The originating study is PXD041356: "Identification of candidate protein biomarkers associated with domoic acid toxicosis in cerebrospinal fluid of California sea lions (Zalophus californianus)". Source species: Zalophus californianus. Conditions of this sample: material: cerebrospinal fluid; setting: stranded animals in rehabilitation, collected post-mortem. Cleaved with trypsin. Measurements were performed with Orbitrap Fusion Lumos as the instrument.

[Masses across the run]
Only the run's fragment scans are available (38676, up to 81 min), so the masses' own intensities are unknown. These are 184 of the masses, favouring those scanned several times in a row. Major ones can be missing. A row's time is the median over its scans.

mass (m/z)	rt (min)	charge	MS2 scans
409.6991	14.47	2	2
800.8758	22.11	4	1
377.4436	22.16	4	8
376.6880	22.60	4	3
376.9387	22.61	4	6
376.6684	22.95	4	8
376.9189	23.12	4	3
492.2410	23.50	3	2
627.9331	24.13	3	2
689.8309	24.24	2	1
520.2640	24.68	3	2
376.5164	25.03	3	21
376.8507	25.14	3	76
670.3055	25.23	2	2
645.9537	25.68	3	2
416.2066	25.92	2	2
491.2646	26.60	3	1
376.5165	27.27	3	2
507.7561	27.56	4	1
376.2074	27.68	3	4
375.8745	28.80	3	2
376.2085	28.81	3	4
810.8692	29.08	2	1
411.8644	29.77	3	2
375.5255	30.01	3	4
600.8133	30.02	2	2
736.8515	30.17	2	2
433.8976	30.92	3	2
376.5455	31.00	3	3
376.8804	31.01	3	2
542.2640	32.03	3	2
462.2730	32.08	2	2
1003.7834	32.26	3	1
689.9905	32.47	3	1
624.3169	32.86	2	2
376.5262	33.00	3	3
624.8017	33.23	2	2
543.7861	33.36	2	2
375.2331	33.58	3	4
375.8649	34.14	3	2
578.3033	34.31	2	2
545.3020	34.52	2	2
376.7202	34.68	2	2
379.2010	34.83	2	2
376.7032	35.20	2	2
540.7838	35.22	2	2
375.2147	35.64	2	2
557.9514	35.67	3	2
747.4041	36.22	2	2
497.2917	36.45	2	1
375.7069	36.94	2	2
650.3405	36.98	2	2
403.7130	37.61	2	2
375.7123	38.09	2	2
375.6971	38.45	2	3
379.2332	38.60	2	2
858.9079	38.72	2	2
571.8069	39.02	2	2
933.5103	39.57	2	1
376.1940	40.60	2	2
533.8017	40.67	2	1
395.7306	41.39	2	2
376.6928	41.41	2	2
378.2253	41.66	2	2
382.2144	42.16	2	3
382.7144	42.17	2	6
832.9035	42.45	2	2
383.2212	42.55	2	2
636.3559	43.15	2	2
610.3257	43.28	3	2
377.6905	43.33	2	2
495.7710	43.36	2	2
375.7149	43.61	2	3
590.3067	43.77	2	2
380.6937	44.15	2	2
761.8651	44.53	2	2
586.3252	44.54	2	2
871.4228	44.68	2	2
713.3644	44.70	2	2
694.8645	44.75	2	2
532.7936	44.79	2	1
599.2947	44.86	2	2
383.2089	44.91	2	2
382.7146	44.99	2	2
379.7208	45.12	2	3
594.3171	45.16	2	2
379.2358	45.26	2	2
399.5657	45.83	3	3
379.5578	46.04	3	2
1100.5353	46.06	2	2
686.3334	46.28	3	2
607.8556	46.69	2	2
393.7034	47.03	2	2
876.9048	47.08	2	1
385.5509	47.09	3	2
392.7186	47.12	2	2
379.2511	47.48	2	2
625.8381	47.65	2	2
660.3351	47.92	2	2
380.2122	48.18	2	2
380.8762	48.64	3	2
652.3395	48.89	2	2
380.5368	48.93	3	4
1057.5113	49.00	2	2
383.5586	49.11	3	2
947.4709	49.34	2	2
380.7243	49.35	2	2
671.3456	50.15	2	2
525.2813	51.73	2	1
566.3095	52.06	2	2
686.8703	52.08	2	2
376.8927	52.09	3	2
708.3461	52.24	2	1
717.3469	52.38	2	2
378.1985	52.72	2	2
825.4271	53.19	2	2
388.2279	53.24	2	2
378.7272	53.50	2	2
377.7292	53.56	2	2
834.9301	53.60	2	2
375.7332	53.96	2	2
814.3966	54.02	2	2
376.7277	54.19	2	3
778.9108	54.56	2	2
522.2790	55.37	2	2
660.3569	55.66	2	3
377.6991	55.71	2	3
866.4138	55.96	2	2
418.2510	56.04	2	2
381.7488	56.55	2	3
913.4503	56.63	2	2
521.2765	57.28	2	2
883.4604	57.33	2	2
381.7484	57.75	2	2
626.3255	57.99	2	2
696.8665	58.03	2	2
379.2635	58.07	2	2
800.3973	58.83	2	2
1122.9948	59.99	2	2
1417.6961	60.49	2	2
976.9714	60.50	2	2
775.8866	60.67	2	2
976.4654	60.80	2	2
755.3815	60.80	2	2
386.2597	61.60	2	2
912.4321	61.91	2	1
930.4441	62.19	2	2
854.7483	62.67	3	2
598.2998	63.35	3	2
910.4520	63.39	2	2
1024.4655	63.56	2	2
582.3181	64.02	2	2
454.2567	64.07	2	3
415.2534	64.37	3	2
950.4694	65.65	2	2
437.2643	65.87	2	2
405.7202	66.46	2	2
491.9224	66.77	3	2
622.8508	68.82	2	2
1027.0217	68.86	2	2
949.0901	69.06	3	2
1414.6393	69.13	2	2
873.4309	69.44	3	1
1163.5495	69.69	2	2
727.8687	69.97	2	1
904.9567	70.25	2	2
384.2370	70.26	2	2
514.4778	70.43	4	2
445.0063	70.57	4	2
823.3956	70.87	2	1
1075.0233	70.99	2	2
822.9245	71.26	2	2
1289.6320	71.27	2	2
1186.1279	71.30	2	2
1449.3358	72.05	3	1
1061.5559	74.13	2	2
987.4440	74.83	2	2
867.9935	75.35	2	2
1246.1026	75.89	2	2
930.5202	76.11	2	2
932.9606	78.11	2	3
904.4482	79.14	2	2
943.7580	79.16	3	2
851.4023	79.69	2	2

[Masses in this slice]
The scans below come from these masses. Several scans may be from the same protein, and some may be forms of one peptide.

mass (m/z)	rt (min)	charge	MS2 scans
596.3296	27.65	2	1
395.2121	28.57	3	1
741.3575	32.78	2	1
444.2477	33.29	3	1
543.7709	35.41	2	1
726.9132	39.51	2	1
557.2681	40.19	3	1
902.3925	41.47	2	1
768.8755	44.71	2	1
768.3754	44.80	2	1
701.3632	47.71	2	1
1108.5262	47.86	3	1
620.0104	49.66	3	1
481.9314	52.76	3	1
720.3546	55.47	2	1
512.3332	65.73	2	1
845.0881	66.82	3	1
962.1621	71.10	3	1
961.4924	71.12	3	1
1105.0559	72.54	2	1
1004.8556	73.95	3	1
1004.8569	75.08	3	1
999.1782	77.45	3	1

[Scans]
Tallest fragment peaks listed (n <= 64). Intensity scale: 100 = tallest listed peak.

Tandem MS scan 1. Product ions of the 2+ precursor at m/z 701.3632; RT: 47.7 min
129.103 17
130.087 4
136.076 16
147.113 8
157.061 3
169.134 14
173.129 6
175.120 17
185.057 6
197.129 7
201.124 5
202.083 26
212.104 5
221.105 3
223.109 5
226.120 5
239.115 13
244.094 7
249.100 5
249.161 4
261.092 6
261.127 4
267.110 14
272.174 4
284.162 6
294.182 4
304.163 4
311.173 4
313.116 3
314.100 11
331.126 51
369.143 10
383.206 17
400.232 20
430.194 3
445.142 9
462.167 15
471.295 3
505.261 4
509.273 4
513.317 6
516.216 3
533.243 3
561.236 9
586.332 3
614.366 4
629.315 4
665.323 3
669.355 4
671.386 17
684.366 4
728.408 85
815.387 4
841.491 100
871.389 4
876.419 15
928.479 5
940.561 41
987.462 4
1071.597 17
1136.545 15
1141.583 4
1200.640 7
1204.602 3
Peak assignments: 175.120: y1 +R | 400.232: y3 +PQ | 513.317: y4 +L | 614.366: y5 +T | 671.386: y6 +G | 728.408: y7 +G | 841.491: y8 +I | 940.561: y9 +V | 1071.597: y10 +M | 1200.640: y11 +E | 202.083: b2 +SN | 331.126: b3 +E | 462.167: b4 +M | 561.236: b5 +V | 383.206: y3-NH3 | 185.057: b2-NH3 | 313.116: b3-H2O | 314.100: b3-NH3 | 445.142: b4-NH3 | 533.243: a5 | 226.120: int. PQ | 244.094: int. NE | 261.092: int. EM
Peptide call: SNEMVIGGTLPQR, probability 99%
Protein: Fatty acid synthase (FASN, A0A6J2FN53)

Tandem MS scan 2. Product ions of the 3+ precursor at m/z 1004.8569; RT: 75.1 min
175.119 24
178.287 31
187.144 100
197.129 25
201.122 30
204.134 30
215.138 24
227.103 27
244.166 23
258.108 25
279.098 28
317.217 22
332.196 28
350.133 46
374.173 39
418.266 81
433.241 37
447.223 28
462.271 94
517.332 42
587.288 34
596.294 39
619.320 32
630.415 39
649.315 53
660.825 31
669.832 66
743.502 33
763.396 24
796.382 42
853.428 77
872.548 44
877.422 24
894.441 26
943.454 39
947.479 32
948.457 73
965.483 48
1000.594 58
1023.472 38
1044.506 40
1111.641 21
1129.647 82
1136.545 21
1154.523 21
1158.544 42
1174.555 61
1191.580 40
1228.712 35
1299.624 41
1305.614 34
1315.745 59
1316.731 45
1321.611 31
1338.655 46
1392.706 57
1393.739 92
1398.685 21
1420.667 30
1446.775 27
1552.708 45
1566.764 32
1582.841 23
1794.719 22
Peak assignments: 317.217: y3 +GIK | 418.266: y4 +T | 517.332: y5 +V | 630.415: y6 +L | 743.502: y7 +I | 872.548: y8 +E | 1000.594: y9 +Q | 1129.647: y10 +E | 1228.712: y11 +V | 1315.745: y12 +S | 1446.775: y13 +M | 894.441: b8 | 965.483: b9 +A | 1191.580: b11 +PE | 596.294: b11++ | 1338.655: b12 +F | 669.832: b12++ | 1566.764: b14 +VE | 201.122: y4-NH3++ | 1111.641: y10-H2O | 877.422: b8-NH3 | 947.479: b9-H2O | 948.457: b9-NH3 | 1044.506: b10-H2O | 1174.555: b11-NH3 | 587.288: b11-H2O++ | 1321.611: b12-NH3 | 660.825: b12-H2O++ | 1420.667: b13-NH3 | 227.103: int. PE | 258.108: int. EQ | 374.173: int. PEF | 619.320: int. PIHAEA
Peptide call: QFAPIHAEAPEFVEMSVEQEILVTGIK, probability 99%
Protein: ATP synthase subunit beta (ATP5F1B, A0A6J2D3T0)

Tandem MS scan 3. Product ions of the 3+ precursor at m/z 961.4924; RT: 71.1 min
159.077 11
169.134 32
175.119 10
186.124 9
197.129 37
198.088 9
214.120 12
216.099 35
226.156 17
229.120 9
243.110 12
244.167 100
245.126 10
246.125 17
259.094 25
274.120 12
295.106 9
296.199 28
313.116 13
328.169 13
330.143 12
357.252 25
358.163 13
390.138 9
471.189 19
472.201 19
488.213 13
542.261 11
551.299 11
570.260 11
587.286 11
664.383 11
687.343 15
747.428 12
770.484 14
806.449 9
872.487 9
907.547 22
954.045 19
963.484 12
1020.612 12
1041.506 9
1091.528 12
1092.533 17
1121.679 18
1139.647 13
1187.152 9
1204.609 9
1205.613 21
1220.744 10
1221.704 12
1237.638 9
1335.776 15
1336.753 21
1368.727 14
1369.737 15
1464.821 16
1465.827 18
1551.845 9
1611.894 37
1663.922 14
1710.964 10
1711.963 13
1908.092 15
Peak assignments: 244.167: y2 +PK | 357.252: y3 +L | 770.484: y7 | 907.547: y8 +H | 1121.679: y10 +TL | 1220.744: y11 +V | 1335.776: y12 +D | 1464.821: y13 +E | 1611.894: y14 +F | 806.449: y14++ | 1710.964: y15 +V | 954.045: y17++ +PV | 159.077: b2 +AS | 488.213: b5 +SQN | 587.286: b6 +V | 226.156: y2-H2O | 471.189: b5-NH3 | 570.260: b6-NH3 | 296.199: int. PVV | 328.169: int. MPV | 330.143: int. SQN | 358.163: int. VEE | 390.138: int. EEM | 687.343: int. PVVFED | 1465.827: y13 isotope | 1711.963: y15 isotope
Peptide call: ASSQNVEEMPVVFEDVTLHQATILPK, probability 99%
Protein: Fatty acid synthase (FASN, A0A6J2FN53)

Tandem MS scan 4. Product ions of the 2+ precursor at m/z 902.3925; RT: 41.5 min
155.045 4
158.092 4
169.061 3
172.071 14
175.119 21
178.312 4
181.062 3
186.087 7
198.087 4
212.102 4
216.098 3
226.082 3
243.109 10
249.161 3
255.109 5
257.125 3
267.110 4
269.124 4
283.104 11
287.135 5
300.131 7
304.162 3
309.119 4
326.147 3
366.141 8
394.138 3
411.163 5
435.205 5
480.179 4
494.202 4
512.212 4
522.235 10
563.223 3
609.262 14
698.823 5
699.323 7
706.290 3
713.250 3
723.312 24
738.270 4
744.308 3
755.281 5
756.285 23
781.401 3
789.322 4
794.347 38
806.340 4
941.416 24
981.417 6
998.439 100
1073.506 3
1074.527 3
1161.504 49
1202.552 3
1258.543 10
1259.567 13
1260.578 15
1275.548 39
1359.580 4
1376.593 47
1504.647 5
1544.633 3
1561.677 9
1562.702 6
Peak assignments: 175.119: y1 +R | 304.162: y2 +E | 435.205: y3 +M | 522.235: y4 +S | 609.262: y5 +S | 723.312: y6 +N | 794.347: y7 +A | 941.416: y8 +F | 998.439: y9 +G | 1161.504: y10 +Y | 1275.548: y11 +N | 1376.593: y12 +T | 1504.647: y13 +Q | 1561.677: y14 +G | 172.071: b2 +GN | 243.109: b3 +A | 300.131: b4 +G | 806.340: b8 | 158.092: y1-NH3 | 287.135: y2-NH3 | 706.290: y6-NH3 | 981.417: y9-NH3 | 1359.580: y12-NH3 | 744.308: y13-NH3++ | 1544.633: y14-NH3 | 155.045: b2-NH3 | 226.082: b3-NH3 | 283.104: b4-NH3 | 411.163: b5-NH3 | 512.212: b6-NH3 | 789.322: b8-NH3 | 186.087: int. NA | 198.087: int. TN-H2O | 216.098: int. TN | 257.125: int. AGQ
Peptide call: GNAGQTNYGFANSSMER, probability 99%
Protein: Fatty acid synthase (FASN, A0A6J2FN53)

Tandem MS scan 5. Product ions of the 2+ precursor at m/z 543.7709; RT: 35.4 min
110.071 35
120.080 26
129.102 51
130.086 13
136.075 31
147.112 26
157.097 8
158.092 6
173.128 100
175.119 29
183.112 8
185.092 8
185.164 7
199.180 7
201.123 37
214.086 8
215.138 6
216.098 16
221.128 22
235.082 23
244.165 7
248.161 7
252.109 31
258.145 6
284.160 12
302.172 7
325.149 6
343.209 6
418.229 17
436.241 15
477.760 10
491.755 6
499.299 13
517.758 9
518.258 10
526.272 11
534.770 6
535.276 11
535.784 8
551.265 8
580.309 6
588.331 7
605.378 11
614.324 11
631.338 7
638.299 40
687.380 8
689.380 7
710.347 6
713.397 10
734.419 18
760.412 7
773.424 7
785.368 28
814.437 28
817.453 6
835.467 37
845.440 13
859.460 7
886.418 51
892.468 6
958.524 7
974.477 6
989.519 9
Peak assignments: 147.112: y1 +K | 248.161: y2 +T | 436.241: y4 +TS | 551.265: y5 +D | 638.299: y6 +S | 785.368: y7 +F | 886.418: y8 +T | 201.123: b2 +SL | 302.172: b3 +T | 129.102: y1-H2O | 130.086: y1-NH3 | 418.229: y4-H2O | 183.112: b2-H2O | 284.160: b3-H2O | 518.258: b5-H2O | 173.128: a2 | 534.770: prec-H2O++ | 215.138: int. LT | 120.080: imm. F
Peptide call: SLTFSDTSTK, probability 99%
Protein: Metabotropic glutamate receptor 1 (GRM1, A0A6J2DUD0)

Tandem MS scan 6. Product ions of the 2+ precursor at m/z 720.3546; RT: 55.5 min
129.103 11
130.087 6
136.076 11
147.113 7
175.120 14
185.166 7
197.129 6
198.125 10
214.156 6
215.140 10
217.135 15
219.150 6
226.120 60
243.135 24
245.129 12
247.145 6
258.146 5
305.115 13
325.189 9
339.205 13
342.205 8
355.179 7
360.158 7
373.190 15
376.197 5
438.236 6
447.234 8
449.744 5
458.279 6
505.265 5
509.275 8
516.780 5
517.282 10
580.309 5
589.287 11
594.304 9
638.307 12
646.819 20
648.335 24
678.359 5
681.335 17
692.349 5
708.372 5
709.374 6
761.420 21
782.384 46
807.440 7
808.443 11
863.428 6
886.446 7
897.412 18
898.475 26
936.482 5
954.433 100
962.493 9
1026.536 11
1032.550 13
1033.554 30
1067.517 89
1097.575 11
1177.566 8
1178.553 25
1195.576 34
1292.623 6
Peak assignments: 175.120: y1 +R | 376.197: y3 +NS | 447.234: y4 +A | 594.304: y5 +F | 681.335: y6 +S | 782.384: y7 +T | 897.412: y8 +D | 954.433: y9 +G | 1067.517: y10 +L | 1195.576: y11 +Q | 1292.623: y12 +P | 646.819: y12++ | 245.129: b2 +FP | 373.190: b3 +Q | 1178.553: b11 | 1177.566: y11-H2O | 589.287: y11-H2O++ | 638.307: y12-NH3++ | 355.179: b3-H2O | 217.135: a2 | 198.125: int. PQ-CO | 226.120: int. PQ | 339.205: int. PQL
Peptide call: FPQLGDTSFANSR, probability 99%
Protein: Fatty acid synthase (FASN, A0A6J2FN53)

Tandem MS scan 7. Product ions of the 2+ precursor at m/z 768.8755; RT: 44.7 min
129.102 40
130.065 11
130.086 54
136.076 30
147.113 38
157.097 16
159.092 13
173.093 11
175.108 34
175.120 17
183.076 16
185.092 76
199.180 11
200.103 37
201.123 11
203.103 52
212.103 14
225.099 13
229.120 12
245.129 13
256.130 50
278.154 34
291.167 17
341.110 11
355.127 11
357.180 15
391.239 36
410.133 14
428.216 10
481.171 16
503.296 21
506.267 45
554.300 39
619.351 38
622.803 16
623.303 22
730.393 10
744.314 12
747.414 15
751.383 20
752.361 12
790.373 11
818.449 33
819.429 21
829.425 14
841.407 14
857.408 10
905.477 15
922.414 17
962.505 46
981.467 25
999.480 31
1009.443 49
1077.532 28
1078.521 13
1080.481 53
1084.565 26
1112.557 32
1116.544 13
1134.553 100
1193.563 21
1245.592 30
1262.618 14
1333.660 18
Peak assignments: 147.113: y1 +K | 278.154: y2 +M | 391.239: y3 +L | 506.267: y4 +D | 619.351: y5 +L | 747.414: y6 +Q | 818.449: y7 +A | 905.477: y8 +S | 962.505: y9 +G | 1077.532: y10 +D | 1134.553: y11 +G | 1262.618: y12 +Q | 1333.660: y13 +A | 203.103: b2 +TT | 129.102: y1-H2O | 130.086: y1-NH3 | 730.393: y6-NH3 | 1116.544: y11-H2O | 1245.592: y12-NH3 | 622.803: y12-H2O++ | 623.303: y12-NH3++ | 185.092: b2-H2O | 256.130: b3-H2O | 175.108: a2 | 173.093: int. TA | 200.103: int. AQ | 201.123: int. LD-CO | 229.120: int. LD | 357.180: int. QLD | 428.216: int. AQLD
Peptide call: TTAQGDGSAQLDLMK via the M+1 peak, probability 99%
Protein: Fatty acid synthase (FASN, A0A6J2FN53)

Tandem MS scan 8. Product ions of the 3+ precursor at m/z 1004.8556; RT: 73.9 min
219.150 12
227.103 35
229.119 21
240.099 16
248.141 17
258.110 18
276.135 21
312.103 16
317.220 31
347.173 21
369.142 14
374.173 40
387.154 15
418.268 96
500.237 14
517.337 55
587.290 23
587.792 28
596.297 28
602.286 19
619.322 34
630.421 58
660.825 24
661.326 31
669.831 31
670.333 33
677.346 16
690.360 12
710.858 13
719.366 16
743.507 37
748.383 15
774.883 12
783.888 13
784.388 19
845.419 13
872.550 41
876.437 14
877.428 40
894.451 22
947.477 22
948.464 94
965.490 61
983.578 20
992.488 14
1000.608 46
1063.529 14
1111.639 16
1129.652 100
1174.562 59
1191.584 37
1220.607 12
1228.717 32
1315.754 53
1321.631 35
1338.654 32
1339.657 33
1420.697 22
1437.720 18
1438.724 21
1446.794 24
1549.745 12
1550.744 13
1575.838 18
The same precursor as scan 2. The peaks in common include that scan's y6, y7, y8, y9, y10, y11, y12 and y13.
Peak assignments: 317.220: y3 +GIK | 418.268: y4 +T | 517.337: y5 +V | 630.421: y6 +L | 743.507: y7 +I | 872.550: y8 +E | 1000.608: y9 +Q | 1129.652: y10 +E | 1228.717: y11 +V | 1315.754: y12 +S | 1446.794: y13 +M | 1575.838: y14 +E | 276.135: b2 +QF | 347.173: b3 +A | 894.451: b8 | 965.490: b9 +A | 1191.584: b11 +PE | 596.297: b11++ | 1338.654: b12 +F | 669.831: b12++ | 1437.720: b13 +V | 719.366: b13++ | 783.888: b14++ +E | 983.578: y9-NH3 | 1111.639: y10-H2O | 677.346: b6-NH3 | 748.383: b7-NH3 | 876.437: b8-H2O | 877.428: b8-NH3 | 947.477: b9-H2O | 948.464: b9-NH3 | 1174.562: b11-NH3 | 587.290: b11-H2O++ | 1321.631: b12-NH3 | 660.825: b12-H2O++ | 1420.697: b13-NH3 | 710.858: b13-NH3++ | 1549.745: b14-NH3 | 774.883: b14-H2O++ | 1339.657: b24-H2O++ | 248.141: a2 | 227.103: int. PE | 229.119: int. VE | 240.099: int. EQ-H2O | 258.110: int. EQ | 369.142: int. EQE-H2O | 374.173: int. PEF | 387.154: int. EQE | 500.237: int. EQEI | 602.286: int. PEFVE | 619.322: int. PIHAEA | 587.792: b11-H2O++ isotope | 661.326: b12-H2O++ isotope | 670.333: b12++ isotope | 784.388: b14++ isotope | 1438.724: b13 isotope | 1550.744: b14-NH3 isotope
Peptide call: QFAPIHAEAPEFVEMSVEQEILVTGIK, probability 99%
Protein: ATP synthase subunit beta (ATP5F1B, A0A6J2D3T0)

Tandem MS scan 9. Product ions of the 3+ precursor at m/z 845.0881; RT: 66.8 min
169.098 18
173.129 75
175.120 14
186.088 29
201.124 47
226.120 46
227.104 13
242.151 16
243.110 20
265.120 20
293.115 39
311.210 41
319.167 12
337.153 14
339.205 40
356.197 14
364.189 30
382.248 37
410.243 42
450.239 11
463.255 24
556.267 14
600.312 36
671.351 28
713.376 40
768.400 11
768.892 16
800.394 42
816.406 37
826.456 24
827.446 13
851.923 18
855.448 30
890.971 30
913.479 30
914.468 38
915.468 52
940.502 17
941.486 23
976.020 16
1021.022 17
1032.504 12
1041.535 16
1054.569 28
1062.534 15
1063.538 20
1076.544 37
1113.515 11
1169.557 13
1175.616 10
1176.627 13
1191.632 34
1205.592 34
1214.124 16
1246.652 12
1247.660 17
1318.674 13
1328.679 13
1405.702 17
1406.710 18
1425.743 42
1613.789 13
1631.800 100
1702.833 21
Peak assignments: 463.255: y5 | 600.312: y6 +H | 671.351: y7 +A | 800.394: y8 +E | 913.479: y9 +I | 1076.544: y10 +Y | 1205.592: y11 +E | 1318.674: y12 +L | 1405.702: y13 +S | 1631.800: y15 +PE | 816.406: y15++ | 1702.833: y16 +A | 851.923: y16++ | 1021.022: y20++ | 201.124: b2 +SL | 364.189: b3 +Y | 1328.679: b13 | 1613.789: y15-H2O | 173.129: a2 | 226.120: int. PAG | 242.151: int. AGL | 339.205: int. PAGL | 410.243: int. PAGLA | 556.267: int. PESLE | 1406.710: y13 isotope
Peptide call: SLYEPAGLAPESLEYIEAHGTGTK, probability 99%
Protein: Fatty acid synthase (FASN, A0A6J2FN53)

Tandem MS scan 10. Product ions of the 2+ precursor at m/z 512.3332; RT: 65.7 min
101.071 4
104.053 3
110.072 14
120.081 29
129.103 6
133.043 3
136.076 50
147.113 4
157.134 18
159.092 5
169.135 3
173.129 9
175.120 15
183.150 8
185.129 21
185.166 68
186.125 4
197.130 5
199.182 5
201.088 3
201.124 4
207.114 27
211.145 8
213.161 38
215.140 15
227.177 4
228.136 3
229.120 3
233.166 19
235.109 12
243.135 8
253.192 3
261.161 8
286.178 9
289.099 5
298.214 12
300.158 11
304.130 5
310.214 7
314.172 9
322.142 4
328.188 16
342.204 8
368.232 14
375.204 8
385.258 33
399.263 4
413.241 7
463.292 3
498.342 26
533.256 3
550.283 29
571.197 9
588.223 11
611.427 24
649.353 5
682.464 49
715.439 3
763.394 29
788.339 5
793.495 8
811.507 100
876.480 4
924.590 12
Peak assignments: 175.120: y1 +R | 385.258: y3 +PL | 498.342: y4 +L | 611.427: y5 +L | 682.464: y6 +A | 811.507: y7 +E | 924.590: y8 +L | 213.161: b2 +VL | 342.204: b3 +E | 413.241: b4 +A | 368.232: y3-NH3 | 793.495: y7-H2O | 185.166: a2 | 157.134: int. AL-CO | 183.150: int. LP-CO | 185.129: int. AL | 199.182: int. LL-CO | 201.088: int. EA | 211.145: int. LP | 215.140: int. LE-CO | 227.177: int. LL | 243.135: int. LE | 298.214: int. ALL | 314.172: int. LEA
Peptide call: VLEALLPLR, probability 99%
Protein: Fatty acid synthase (FASN, A0A6J2FN53)
Likely also present: FLNVPMFR, charge 2, m/z 512.28; its peaks: 261.161: b2 | 375.204: b3 | 550.283: y4 | 649.353: y5 | 763.394: y6 | 876.480: y7

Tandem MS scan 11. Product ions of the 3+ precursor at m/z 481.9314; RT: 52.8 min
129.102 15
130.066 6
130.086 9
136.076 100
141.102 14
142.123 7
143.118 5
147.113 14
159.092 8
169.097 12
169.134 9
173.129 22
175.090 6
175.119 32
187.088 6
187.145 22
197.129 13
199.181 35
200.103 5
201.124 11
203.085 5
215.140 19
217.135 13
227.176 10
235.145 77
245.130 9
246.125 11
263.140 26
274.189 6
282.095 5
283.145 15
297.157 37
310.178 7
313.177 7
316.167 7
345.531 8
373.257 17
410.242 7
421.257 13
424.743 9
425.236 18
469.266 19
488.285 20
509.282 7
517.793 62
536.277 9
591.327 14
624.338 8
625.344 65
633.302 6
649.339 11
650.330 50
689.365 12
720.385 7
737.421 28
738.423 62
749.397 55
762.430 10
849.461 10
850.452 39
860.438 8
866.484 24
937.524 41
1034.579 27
Peak assignments: 175.119: y1 +R | 274.189: y2 +V | 373.257: y3 +V | 488.285: y4 +D | 625.344: y5 +H | 313.177: y5++ | 738.423: y6 +I | 866.484: y7 +Q | 937.524: y8 +A | 469.266: y8++ | 1034.579: y9 +P | 517.793: y9++ | 345.531: y9+++ | 591.327: y10++ +F | 263.140: b2 +VY | 849.461: y7-NH3 | 424.743: y7-H2O++ | 425.236: y7-NH3++ | 509.282: y9-NH3++ | 245.130: b2-H2O | 235.145: a2 | 141.102: int. PA-CO | 169.097: int. PA | 200.103: int. AQ | 297.157: int. PAQ | 316.167: int. FPA | 410.242: int. PAQI | 136.076: imm. Y
Peptide call: VYFPAQIHDVVR, probability 99%
Protein: Neutral cholesterol ester hydrolase 1 (NCEH1, A0A6J2C8Q2)

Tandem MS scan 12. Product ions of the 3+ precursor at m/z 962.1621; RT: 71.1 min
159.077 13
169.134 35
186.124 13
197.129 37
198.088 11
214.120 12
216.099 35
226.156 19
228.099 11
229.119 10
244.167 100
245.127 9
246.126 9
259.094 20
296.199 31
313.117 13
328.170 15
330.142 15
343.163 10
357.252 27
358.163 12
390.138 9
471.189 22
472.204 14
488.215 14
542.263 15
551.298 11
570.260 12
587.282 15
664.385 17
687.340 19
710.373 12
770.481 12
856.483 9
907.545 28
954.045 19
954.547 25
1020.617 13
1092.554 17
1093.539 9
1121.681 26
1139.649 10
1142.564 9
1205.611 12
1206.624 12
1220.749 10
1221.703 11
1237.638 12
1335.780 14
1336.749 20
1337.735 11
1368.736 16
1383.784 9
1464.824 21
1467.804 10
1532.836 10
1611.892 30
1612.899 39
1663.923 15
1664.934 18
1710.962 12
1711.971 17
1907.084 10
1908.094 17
Peak assignments: 244.167: y2 +PK | 357.252: y3 +L | 770.481: y7 | 907.545: y8 +H | 1020.617: y9 +L | 1121.681: y10 +T | 1220.749: y11 +V | 1335.780: y12 +D | 1464.824: y13 +E | 1611.892: y14 +F | 1710.962: y15 +V | 1907.084: y17 +PV | 954.045: y17++ | 159.077: b2 +AS | 488.215: b5 +SQN | 587.282: b6 +V | 226.156: y2-H2O | 228.099: b3-H2O | 471.189: b5-NH3 | 570.260: b6-NH3 | 296.199: int. PVV | 328.170: int. MPV | 330.142: int. SQN | 343.163: int. NVE | 358.163: int. VEE | 390.138: int. EEM | 687.340: int. PVVFED | 954.547: y17++ isotope | 1612.899: y14 isotope | 1711.971: y15 isotope | 1908.094: y17 isotope
Peptide call: ASSQNVEEMPVVFEDVTLHQATILPK via the M+2 peak, probability 99%
Protein: Fatty acid synthase (FASN, A0A6J2FN53)

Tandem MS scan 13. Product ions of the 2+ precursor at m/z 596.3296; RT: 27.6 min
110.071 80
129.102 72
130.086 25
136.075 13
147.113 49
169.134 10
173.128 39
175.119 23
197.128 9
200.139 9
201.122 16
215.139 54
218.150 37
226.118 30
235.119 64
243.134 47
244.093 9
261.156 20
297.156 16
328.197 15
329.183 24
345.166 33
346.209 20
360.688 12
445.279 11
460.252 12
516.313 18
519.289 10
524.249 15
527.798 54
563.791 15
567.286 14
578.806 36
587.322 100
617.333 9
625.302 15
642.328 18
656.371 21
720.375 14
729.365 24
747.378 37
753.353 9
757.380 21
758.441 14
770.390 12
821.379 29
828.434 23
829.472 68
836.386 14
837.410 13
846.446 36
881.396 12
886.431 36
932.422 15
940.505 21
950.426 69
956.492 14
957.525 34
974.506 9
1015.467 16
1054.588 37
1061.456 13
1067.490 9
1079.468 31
Peak assignments: 147.113: y1 +K | 218.150: y2 +A | 346.209: y3 +Q | 445.279: y4 +V | 516.313: y5 +A | 758.441: y7 +LE | 829.472: y8 +A | 1054.588: y10 +PQ | 527.798: y10++ | 235.119: b2 +HP | 747.378: b7 | 846.446: b8 +V | 974.506: b9 +Q | 129.102: y1-H2O | 130.086: y1-NH3 | 200.139: y2-H2O | 201.122: y2-NH3 | 328.197: y3-H2O | 329.183: y3-NH3 | 940.505: y9-NH3 | 519.289: y10-NH3++ | 345.166: b3-H2O | 729.365: b7-H2O | 828.434: b8-H2O | 956.492: b9-H2O | 587.322: prec-H2O++ | 215.139: int. LE-CO | 226.118: int. PQ | 243.134: int. LE | 297.156: int. PQA | 110.071: imm. H
Peptide call: HPQALEAVQAK, probability 99%
Protein: Fatty acid synthase (FASN, A0A6J2FN53)

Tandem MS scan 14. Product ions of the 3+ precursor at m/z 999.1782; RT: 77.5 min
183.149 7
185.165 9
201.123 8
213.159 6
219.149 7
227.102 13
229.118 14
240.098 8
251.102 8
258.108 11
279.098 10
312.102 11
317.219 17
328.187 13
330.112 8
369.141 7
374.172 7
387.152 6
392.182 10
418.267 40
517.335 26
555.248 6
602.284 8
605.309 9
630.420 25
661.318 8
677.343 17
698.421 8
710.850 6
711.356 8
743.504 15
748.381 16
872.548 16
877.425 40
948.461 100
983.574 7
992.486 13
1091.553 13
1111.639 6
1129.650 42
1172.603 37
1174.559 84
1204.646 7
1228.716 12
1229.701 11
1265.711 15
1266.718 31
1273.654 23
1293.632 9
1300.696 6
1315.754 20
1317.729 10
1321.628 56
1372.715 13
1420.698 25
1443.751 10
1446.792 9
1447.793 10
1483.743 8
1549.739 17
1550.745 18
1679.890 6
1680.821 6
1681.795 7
Against scan 8, this peptide measures about 17.03 Da lighter. Shared peaks include that scan's y5, y6, y7, y8, y10, y11, y12 and y13. Shifted by that mass, divided by the ion's charge: scan 8's b8 to 877.425, b9 to 948.461, b11 to 1174.559, b12 to 1321.628, b12++ to 661.318.
Peak assignments: 317.219: y3 +GIK | 418.267: y4 +T | 517.335: y5 +V | 630.420: y6 +L | 743.504: y7 +I | 872.548: y8 +E | 1129.650: y10 +EQ | 1228.716: y11 +V | 1315.754: y12 +S | 1446.792: y13 +M | 677.343: b6 | 748.381: b7 +A | 877.425: b8 +E | 948.461: b9 +A | 1174.559: b11 +PE | 1321.628: b12 +F | 661.318: b12++ | 1420.698: b13 +V | 710.850: b13++ | 1549.739: b14 +E | 201.123: y4-NH3++ | 983.574: y9-NH3 | 1111.639: y10-H2O | 1293.632: a12 | 185.165: int. LV-CO | 213.159: int. LV | 227.102: int. PE | 229.118: int. VE | 240.098: int. EQ-H2O | 258.108: int. EQ | 369.141: int. EQE-H2O | 374.172: int. PEF | 387.152: int. EQE | 602.284: int. PEFVE | 711.356: b13++ isotope | 1447.793: y13 isotope | 1550.745: b14 isotope
Peptide call: [-17.0265]-QFAPIHAEAPEFVEMSVEQEILVTGIK, probability 99%
Protein: ATP synthase subunit beta (ATP5F1B, A0A6J2D3T0)

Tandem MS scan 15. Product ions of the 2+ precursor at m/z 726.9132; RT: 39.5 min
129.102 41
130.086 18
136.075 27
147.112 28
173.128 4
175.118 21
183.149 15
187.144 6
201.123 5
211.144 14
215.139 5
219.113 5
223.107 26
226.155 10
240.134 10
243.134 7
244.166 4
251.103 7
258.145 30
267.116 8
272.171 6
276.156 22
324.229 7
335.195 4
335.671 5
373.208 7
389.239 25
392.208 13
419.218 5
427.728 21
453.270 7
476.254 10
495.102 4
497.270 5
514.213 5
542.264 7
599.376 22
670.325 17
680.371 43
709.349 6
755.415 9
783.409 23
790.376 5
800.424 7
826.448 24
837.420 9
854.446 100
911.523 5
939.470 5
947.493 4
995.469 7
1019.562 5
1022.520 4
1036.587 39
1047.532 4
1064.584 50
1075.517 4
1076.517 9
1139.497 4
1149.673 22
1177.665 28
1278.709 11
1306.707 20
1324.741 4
Peak assignments: 147.112: y1 +K | 276.156: y2 +E | 389.239: y3 +L | 599.376: y5 +PI | 542.264: b4 | 670.325: b5 +Q | 783.409: b6 +L | 392.208: b6++ | 854.446: b7 +A | 427.728: b7++ | 476.254: b8++ +P | 1064.584: b9 +I | 1177.665: b10 +L | 1306.707: b11 +E | 129.102: y1-H2O | 130.086: y1-NH3 | 258.145: y2-H2O | 1278.709: y11-H2O | 837.420: b7-NH3 | 419.218: b7-NH3++ | 755.415: a6 | 826.448: a7 | 1036.587: a9 | 1149.673: a10 | 183.149: int. PI-CO | 211.144: int. PI | 215.139: int. LE-CO | 243.134: int. LE | 324.229: int. PIL | 453.270: int. PILE
Peptide call: RQQEQLAPILEK, probability 99%
Protein: Fatty acid synthase (FASN, A0A6J2FN53)

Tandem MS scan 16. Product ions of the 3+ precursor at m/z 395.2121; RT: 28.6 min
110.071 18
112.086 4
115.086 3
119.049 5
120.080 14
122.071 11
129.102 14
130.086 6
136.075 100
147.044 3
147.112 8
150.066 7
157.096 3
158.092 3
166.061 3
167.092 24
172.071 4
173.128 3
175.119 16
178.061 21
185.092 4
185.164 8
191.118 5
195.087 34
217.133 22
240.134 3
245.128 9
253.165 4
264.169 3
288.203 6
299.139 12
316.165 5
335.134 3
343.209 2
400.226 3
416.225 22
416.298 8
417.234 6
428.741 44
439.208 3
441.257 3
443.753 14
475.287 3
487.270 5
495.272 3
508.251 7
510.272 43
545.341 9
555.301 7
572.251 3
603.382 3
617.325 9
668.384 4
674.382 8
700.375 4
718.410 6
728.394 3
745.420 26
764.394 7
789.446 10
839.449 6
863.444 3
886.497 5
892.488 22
Peak assignments: 147.112: y1 +K | 416.298: y3 +LR | 545.341: y4 +E | 674.382: y5 +E | 745.420: y6 +A | 892.488: y7 +F | 495.272: y8++ +P | 195.087: b2 +GH | 439.208: b4 +PF | 129.102: y1-H2O | 130.086: y1-NH3 | 264.169: y4-H2O++ | 728.394: y6-NH3 | 167.092: a2 | 316.165: int. PFA | 110.071: imm. H | 112.086: imm. R-NH3 | 120.080: imm. F
Peptide call: GHPFAEELRK, probability 99%
Protein: Corrinoid adenosyltransferase MMAB (MMAB, A0A6J2BMQ2)

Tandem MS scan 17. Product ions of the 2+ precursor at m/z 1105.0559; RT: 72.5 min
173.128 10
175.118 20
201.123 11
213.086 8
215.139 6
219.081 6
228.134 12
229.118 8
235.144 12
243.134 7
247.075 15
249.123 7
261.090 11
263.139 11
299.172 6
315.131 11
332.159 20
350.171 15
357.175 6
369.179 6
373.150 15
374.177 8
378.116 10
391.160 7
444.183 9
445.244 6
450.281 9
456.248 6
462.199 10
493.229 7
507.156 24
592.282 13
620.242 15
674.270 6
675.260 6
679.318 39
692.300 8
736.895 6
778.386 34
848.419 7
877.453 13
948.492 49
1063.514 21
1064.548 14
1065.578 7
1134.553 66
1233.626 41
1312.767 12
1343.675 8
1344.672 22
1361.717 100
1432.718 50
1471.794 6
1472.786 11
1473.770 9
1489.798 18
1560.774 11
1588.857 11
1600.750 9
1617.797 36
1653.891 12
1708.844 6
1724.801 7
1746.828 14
Peak assignments: 175.118: y1 +R | 592.282: y5 | 679.318: y6 +S | 778.386: y7 +V | 877.453: y8 +V | 948.492: y9 +A | 1063.514: y10 +D | 1134.553: y11 +A | 1233.626: y12 +V | 1432.718: y14 +AQ | 1560.774: y15 +Q | 1746.828: y17 +EG | 263.139: b2 +VY | 350.171: b3 +S | 848.419: b8 | 1617.797: b16 | 1343.675: y13-H2O | 332.159: b3-H2O | 445.244: b4-H2O | 235.144: a2 | 173.128: int. SL-CO | 201.123: int. SL | 215.139: int. LE-CO | 228.134: int. QV | 243.134: int. LE | 299.172: int. AQV | 315.131: int. EGQ | 357.175: int. VADA | 493.229: int. YSLE
Peptide call: VYSLEGQAQVADAVVSSCLNR, probability 99%
Protein: Fatty acid synthase (FASN, A0A6J2FN53)

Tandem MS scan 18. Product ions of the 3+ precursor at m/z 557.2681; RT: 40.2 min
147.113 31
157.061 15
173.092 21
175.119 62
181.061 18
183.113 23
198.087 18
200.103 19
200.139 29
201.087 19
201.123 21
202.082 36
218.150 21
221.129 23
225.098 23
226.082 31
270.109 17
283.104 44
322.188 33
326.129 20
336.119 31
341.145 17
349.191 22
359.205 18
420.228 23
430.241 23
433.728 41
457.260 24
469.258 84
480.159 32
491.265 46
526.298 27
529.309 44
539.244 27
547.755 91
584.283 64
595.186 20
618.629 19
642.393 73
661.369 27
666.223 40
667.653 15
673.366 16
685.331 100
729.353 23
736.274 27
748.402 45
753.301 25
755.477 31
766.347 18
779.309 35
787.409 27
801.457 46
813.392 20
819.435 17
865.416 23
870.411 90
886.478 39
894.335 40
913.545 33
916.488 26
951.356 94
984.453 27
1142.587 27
Peak assignments: 147.113: y1 +K | 218.150: y2 +A | 349.191: y3 +M | 420.228: y4 +A | 491.265: y5 +A | 661.369: y7 +GL | 748.402: y8 +S | 819.435: y9 +A | 916.488: y10 +P | 1142.587: y12 +PE | 202.082: b2 +SN | 753.301: b7 | 200.139: y2-H2O | 201.123: y2-NH3 | 736.274: b7-NH3
Peptide call: SNMGHPEPASGLAAMAK via the M+1 peak, probability 99%
Protein: Fatty acid synthase (FASN, A0A6J2FN53)

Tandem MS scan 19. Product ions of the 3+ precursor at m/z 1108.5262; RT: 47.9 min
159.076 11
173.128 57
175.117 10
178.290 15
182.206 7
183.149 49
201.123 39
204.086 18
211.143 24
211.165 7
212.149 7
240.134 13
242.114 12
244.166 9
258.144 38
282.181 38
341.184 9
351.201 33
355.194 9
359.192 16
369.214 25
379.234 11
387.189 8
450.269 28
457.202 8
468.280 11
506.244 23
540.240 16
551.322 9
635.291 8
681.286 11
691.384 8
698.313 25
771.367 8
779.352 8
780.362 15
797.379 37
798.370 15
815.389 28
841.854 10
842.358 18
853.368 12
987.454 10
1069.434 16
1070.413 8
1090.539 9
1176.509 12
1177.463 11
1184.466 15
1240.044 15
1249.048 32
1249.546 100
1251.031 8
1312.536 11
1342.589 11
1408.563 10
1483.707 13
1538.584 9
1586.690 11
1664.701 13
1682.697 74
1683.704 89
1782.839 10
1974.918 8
Peak assignments: 506.244: y4 | 635.291: y5 +E | 853.368: y7 +SM | 1069.434: y9 +SE | 1184.466: y10 +D | 1682.697: y15 | 841.854: y15++ | 1249.048: y24++ | 201.123: b2 +TV | 258.144: b3 +G | 359.192: b4 +T | 387.189: y3-H2O | 1664.701: y15-H2O | 1240.044: y24-H2O++ | 240.134: b3-H2O | 341.184: b4-H2O | 551.322: b6-H2O | 173.128: a2 | 242.114: int. PGS | 282.181: int. PIA | 369.214: int. GTPI | 457.202: int. PGSTN | 468.280: int. PIASV | 842.358: y15++ isotope | 1249.546: y24++ isotope | 1683.704: y15 isotope
Peptide call: TVGTPIASVPGSTNTGTVPGSEKDSESMETEEK via the M+1 peak, probability 75%; or TVGTPIASVPGSTN[+0.9840]TGTVPGSEKDSESMETEEK, probability 15%
Either deamidation, or the instrument picked a heavier isotope.
Protein: 26S proteasome non-ATPase regulatory subunit 1 (PSMD1, A0A6J2CQS4)

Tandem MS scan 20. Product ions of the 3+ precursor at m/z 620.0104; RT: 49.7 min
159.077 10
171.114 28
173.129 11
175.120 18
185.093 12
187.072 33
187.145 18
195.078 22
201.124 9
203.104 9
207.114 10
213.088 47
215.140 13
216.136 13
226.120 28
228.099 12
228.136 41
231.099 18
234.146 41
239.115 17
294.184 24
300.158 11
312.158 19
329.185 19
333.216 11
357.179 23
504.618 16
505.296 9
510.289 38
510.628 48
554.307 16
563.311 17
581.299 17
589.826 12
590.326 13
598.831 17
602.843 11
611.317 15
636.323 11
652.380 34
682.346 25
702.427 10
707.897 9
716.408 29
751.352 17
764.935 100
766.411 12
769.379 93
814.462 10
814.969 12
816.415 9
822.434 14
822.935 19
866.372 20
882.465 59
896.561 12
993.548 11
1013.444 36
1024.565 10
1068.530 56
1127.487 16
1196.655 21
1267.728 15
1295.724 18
Peak assignments: 234.146: y2 +SK | 333.216: y3 +V | 505.296: y5 +TA | 602.843: y11++ | 652.380: y12++ +V | 716.408: y13++ +Q | 764.935: y14++ +P | 510.289: y14+++ | 814.462: y15++ +V | 231.099: b2 +ET | 216.136: y2-H2O | 707.897: y13-NH3++ | 213.088: b2-H2O | 312.158: b3-H2O | 203.104: a2 | 329.185: int. QVT | 510.628: y14+++ isotope | 814.969: y15++ isotope
Peptide call: ETVPQVTRPTLMTAVSK, probability 99%
Protein: Fatty acid synthase (FASN, A0A6J2FN53)

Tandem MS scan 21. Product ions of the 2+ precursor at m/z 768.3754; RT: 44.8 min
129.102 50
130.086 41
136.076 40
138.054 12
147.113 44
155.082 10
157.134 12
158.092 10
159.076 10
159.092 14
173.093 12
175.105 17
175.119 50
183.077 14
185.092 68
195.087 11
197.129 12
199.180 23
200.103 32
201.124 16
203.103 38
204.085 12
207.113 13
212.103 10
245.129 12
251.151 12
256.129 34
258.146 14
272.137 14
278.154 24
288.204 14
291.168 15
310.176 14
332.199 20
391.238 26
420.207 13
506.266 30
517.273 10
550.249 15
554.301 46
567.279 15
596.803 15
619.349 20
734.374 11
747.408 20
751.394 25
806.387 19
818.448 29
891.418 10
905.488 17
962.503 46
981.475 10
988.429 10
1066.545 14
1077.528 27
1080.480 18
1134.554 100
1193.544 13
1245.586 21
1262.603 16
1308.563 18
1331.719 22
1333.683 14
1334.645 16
Peak assignments: 147.113: y1 +K | 278.154: y2 +M | 391.238: y3 +L | 506.266: y4 +D | 619.349: y5 +L | 747.408: y6 +Q | 818.448: y7 +A | 905.488: y8 +S | 962.503: y9 +G | 1077.528: y10 +D | 1134.554: y11 +G | 1262.603: y12 +Q | 203.103: b2 +TT | 129.102: y1-H2O | 130.086: y1-NH3 | 1245.586: y12-NH3 | 185.092: b2-H2O | 256.129: b3-H2O | 175.105: a2 | 155.082: int. TA-H2O | 159.076: int. SA | 173.093: int. TA | 200.103: int. AQ
Peptide call: TTAQGDGSAQLDLMK, probability 99%
Protein: Fatty acid synthase (FASN, A0A6J2FN53)

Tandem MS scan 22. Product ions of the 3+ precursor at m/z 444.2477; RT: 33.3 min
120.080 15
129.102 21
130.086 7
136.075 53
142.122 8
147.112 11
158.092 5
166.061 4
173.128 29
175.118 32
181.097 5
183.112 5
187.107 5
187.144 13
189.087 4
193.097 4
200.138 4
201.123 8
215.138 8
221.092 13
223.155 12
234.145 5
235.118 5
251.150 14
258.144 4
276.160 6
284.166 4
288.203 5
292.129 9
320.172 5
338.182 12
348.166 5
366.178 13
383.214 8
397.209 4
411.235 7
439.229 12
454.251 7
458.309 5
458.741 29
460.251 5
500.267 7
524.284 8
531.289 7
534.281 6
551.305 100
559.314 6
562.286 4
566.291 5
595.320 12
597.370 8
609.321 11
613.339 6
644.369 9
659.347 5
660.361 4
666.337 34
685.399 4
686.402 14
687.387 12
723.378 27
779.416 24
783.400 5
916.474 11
Peak assignments: 175.118: y1 +R | 383.214: y3 +AH | 454.251: y4 +A | 551.305: y5 +P | 276.160: y5++ | 666.337: y6 +D | 779.416: y7 +I | 916.474: y8 +H | 458.741: y8++ | 609.321: y11++ +TSI | 215.138: b2 +IT | 158.092: y1-NH3 | 534.281: y5-NH3 | 187.144: a2 | 320.172: int. SIH-H2O | 338.182: int. SIH | 366.178: int. HID | 397.209: int. IDPA | 439.229: int. TSIH
Peptide call: ITSIHIDPAAHR, probability 99%
Protein: Fatty acid synthase (FASN, A0A6J2FN53)
Likely also present: YGAATFTR, charge 2, m/z 443.73; its peaks: 221.092: b2 | 292.129: b3 | 524.284: y4 | 595.320: y5 | 723.378: y7

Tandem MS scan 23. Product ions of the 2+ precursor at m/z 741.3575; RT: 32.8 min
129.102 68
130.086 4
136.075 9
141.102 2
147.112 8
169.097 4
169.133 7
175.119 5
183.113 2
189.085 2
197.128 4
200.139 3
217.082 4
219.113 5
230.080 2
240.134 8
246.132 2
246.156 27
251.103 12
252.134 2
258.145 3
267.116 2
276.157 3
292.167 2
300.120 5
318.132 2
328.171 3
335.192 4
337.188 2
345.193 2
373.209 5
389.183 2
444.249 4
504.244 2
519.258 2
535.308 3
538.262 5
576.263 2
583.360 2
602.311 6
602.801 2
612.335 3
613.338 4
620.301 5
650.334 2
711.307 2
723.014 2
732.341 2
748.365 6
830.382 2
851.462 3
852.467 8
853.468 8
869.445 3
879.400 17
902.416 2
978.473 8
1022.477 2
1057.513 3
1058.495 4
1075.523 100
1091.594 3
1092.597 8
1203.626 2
Peak assignments: 175.119: y1 +R | 246.156: y2 +A | 519.258: y5 +TGD | 620.301: y6 +T | 748.365: y7 +Q | 879.400: y8 +M | 978.473: y9 +V | 1075.523: y10 +P | 538.262: y10++ | 1203.626: y11 +K | 602.311: y11++ | 504.244: b4 | 1057.513: y10-H2O | 1058.495: y10-NH3 | 389.183: b3-H2O | 251.103: a2 | 732.341: prec-H2O++ | 169.133: int. PV-CO | 197.128: int. PV | 292.167: int. YK | 328.171: int. PVM | 136.075: imm. Y
Peptide call: DYKPVMQTTGDAR, probability 99%
Protein: Neutral cholesterol ester hydrolase 1 (NCEH1, A0A6J2C8Q2)
Likely also present: SETAPAAPAAPAPAEK, charge 2, m/z 739.88; its peaks: 147.112: y1 | 217.082: b2 | 276.157: y2 | 318.132: b3 | 444.249: y4 | 612.335: y6 | 851.462: y9

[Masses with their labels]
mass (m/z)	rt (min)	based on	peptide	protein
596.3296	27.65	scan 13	HPQALEAVQAK	FASN
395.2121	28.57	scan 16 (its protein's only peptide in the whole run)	GHPFAEELRK	MMAB (rests on one peptide)
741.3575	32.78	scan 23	DYKPVMQTTGDAR	NCEH1
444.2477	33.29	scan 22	ITSIHIDPAAHR	FASN
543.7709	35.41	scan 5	SLTFSDTSTK	GRM1
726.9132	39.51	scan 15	RQQEQLAPILEK	FASN
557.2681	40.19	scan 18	SNMGHPEPASGLAAMAK via the M+1 peak	FASN
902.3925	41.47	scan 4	GNAGQTNYGFANSSMER	FASN
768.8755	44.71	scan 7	TTAQGDGSAQLDLMK via the M+1 peak	FASN
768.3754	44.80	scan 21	TTAQGDGSAQLDLMK	FASN
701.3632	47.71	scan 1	SNEMVIGGTLPQR	FASN
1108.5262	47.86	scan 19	TVGTPIASVPGSTNTGTVPGSEKDSESMETEEK via the M+1 peak (uncertain)	PSMD1
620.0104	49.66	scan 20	ETVPQVTRPTLMTAVSK	FASN
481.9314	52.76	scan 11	VYFPAQIHDVVR	NCEH1
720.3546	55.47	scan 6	FPQLGDTSFANSR	FASN
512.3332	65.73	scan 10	VLEALLPLR	FASN
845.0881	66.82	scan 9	SLYEPAGLAPESLEYIEAHGTGTK	FASN
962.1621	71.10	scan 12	ASSQNVEEMPVVFEDVTLHQATILPK via the M+2 peak	FASN
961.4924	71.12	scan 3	ASSQNVEEMPVVFEDVTLHQATILPK	FASN
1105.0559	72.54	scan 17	VYSLEGQAQVADAVVSSCLNR	FASN
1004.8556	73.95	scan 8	QFAPIHAEAPEFVEMSVEQEILVTGIK	ATP5F1B
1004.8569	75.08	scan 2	QFAPIHAEAPEFVEMSVEQEILVTGIK	ATP5F1B
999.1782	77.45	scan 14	[-17.0265]-QFAPIHAEAPEFVEMSVEQEILVTGIK	ATP5F1B

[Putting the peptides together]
- Scans 1, 3, 4, 6, 7, 9, 10, 12, 13, 15, 17, 18, 20, 21 and 22: 13 peptides of Fatty acid synthase (FASN, A0A6J2FN53). These scans cover residues 275-298, 327-343, 905-930, 1056-1067, 1070-1090, 1109-1120, 1280-1290, 1717-1729, 1867-1883, 2032-2048, 2080-2092, 2121-2135 and 2390-2398 of its 2518 residues.
- Scans 11 and 23: 2 peptides of Neutral cholesterol ester hydrolase 1 (NCEH1, A0A6J2C8Q2). These scans cover residues 153-164 and 299-311 of its 408 residues.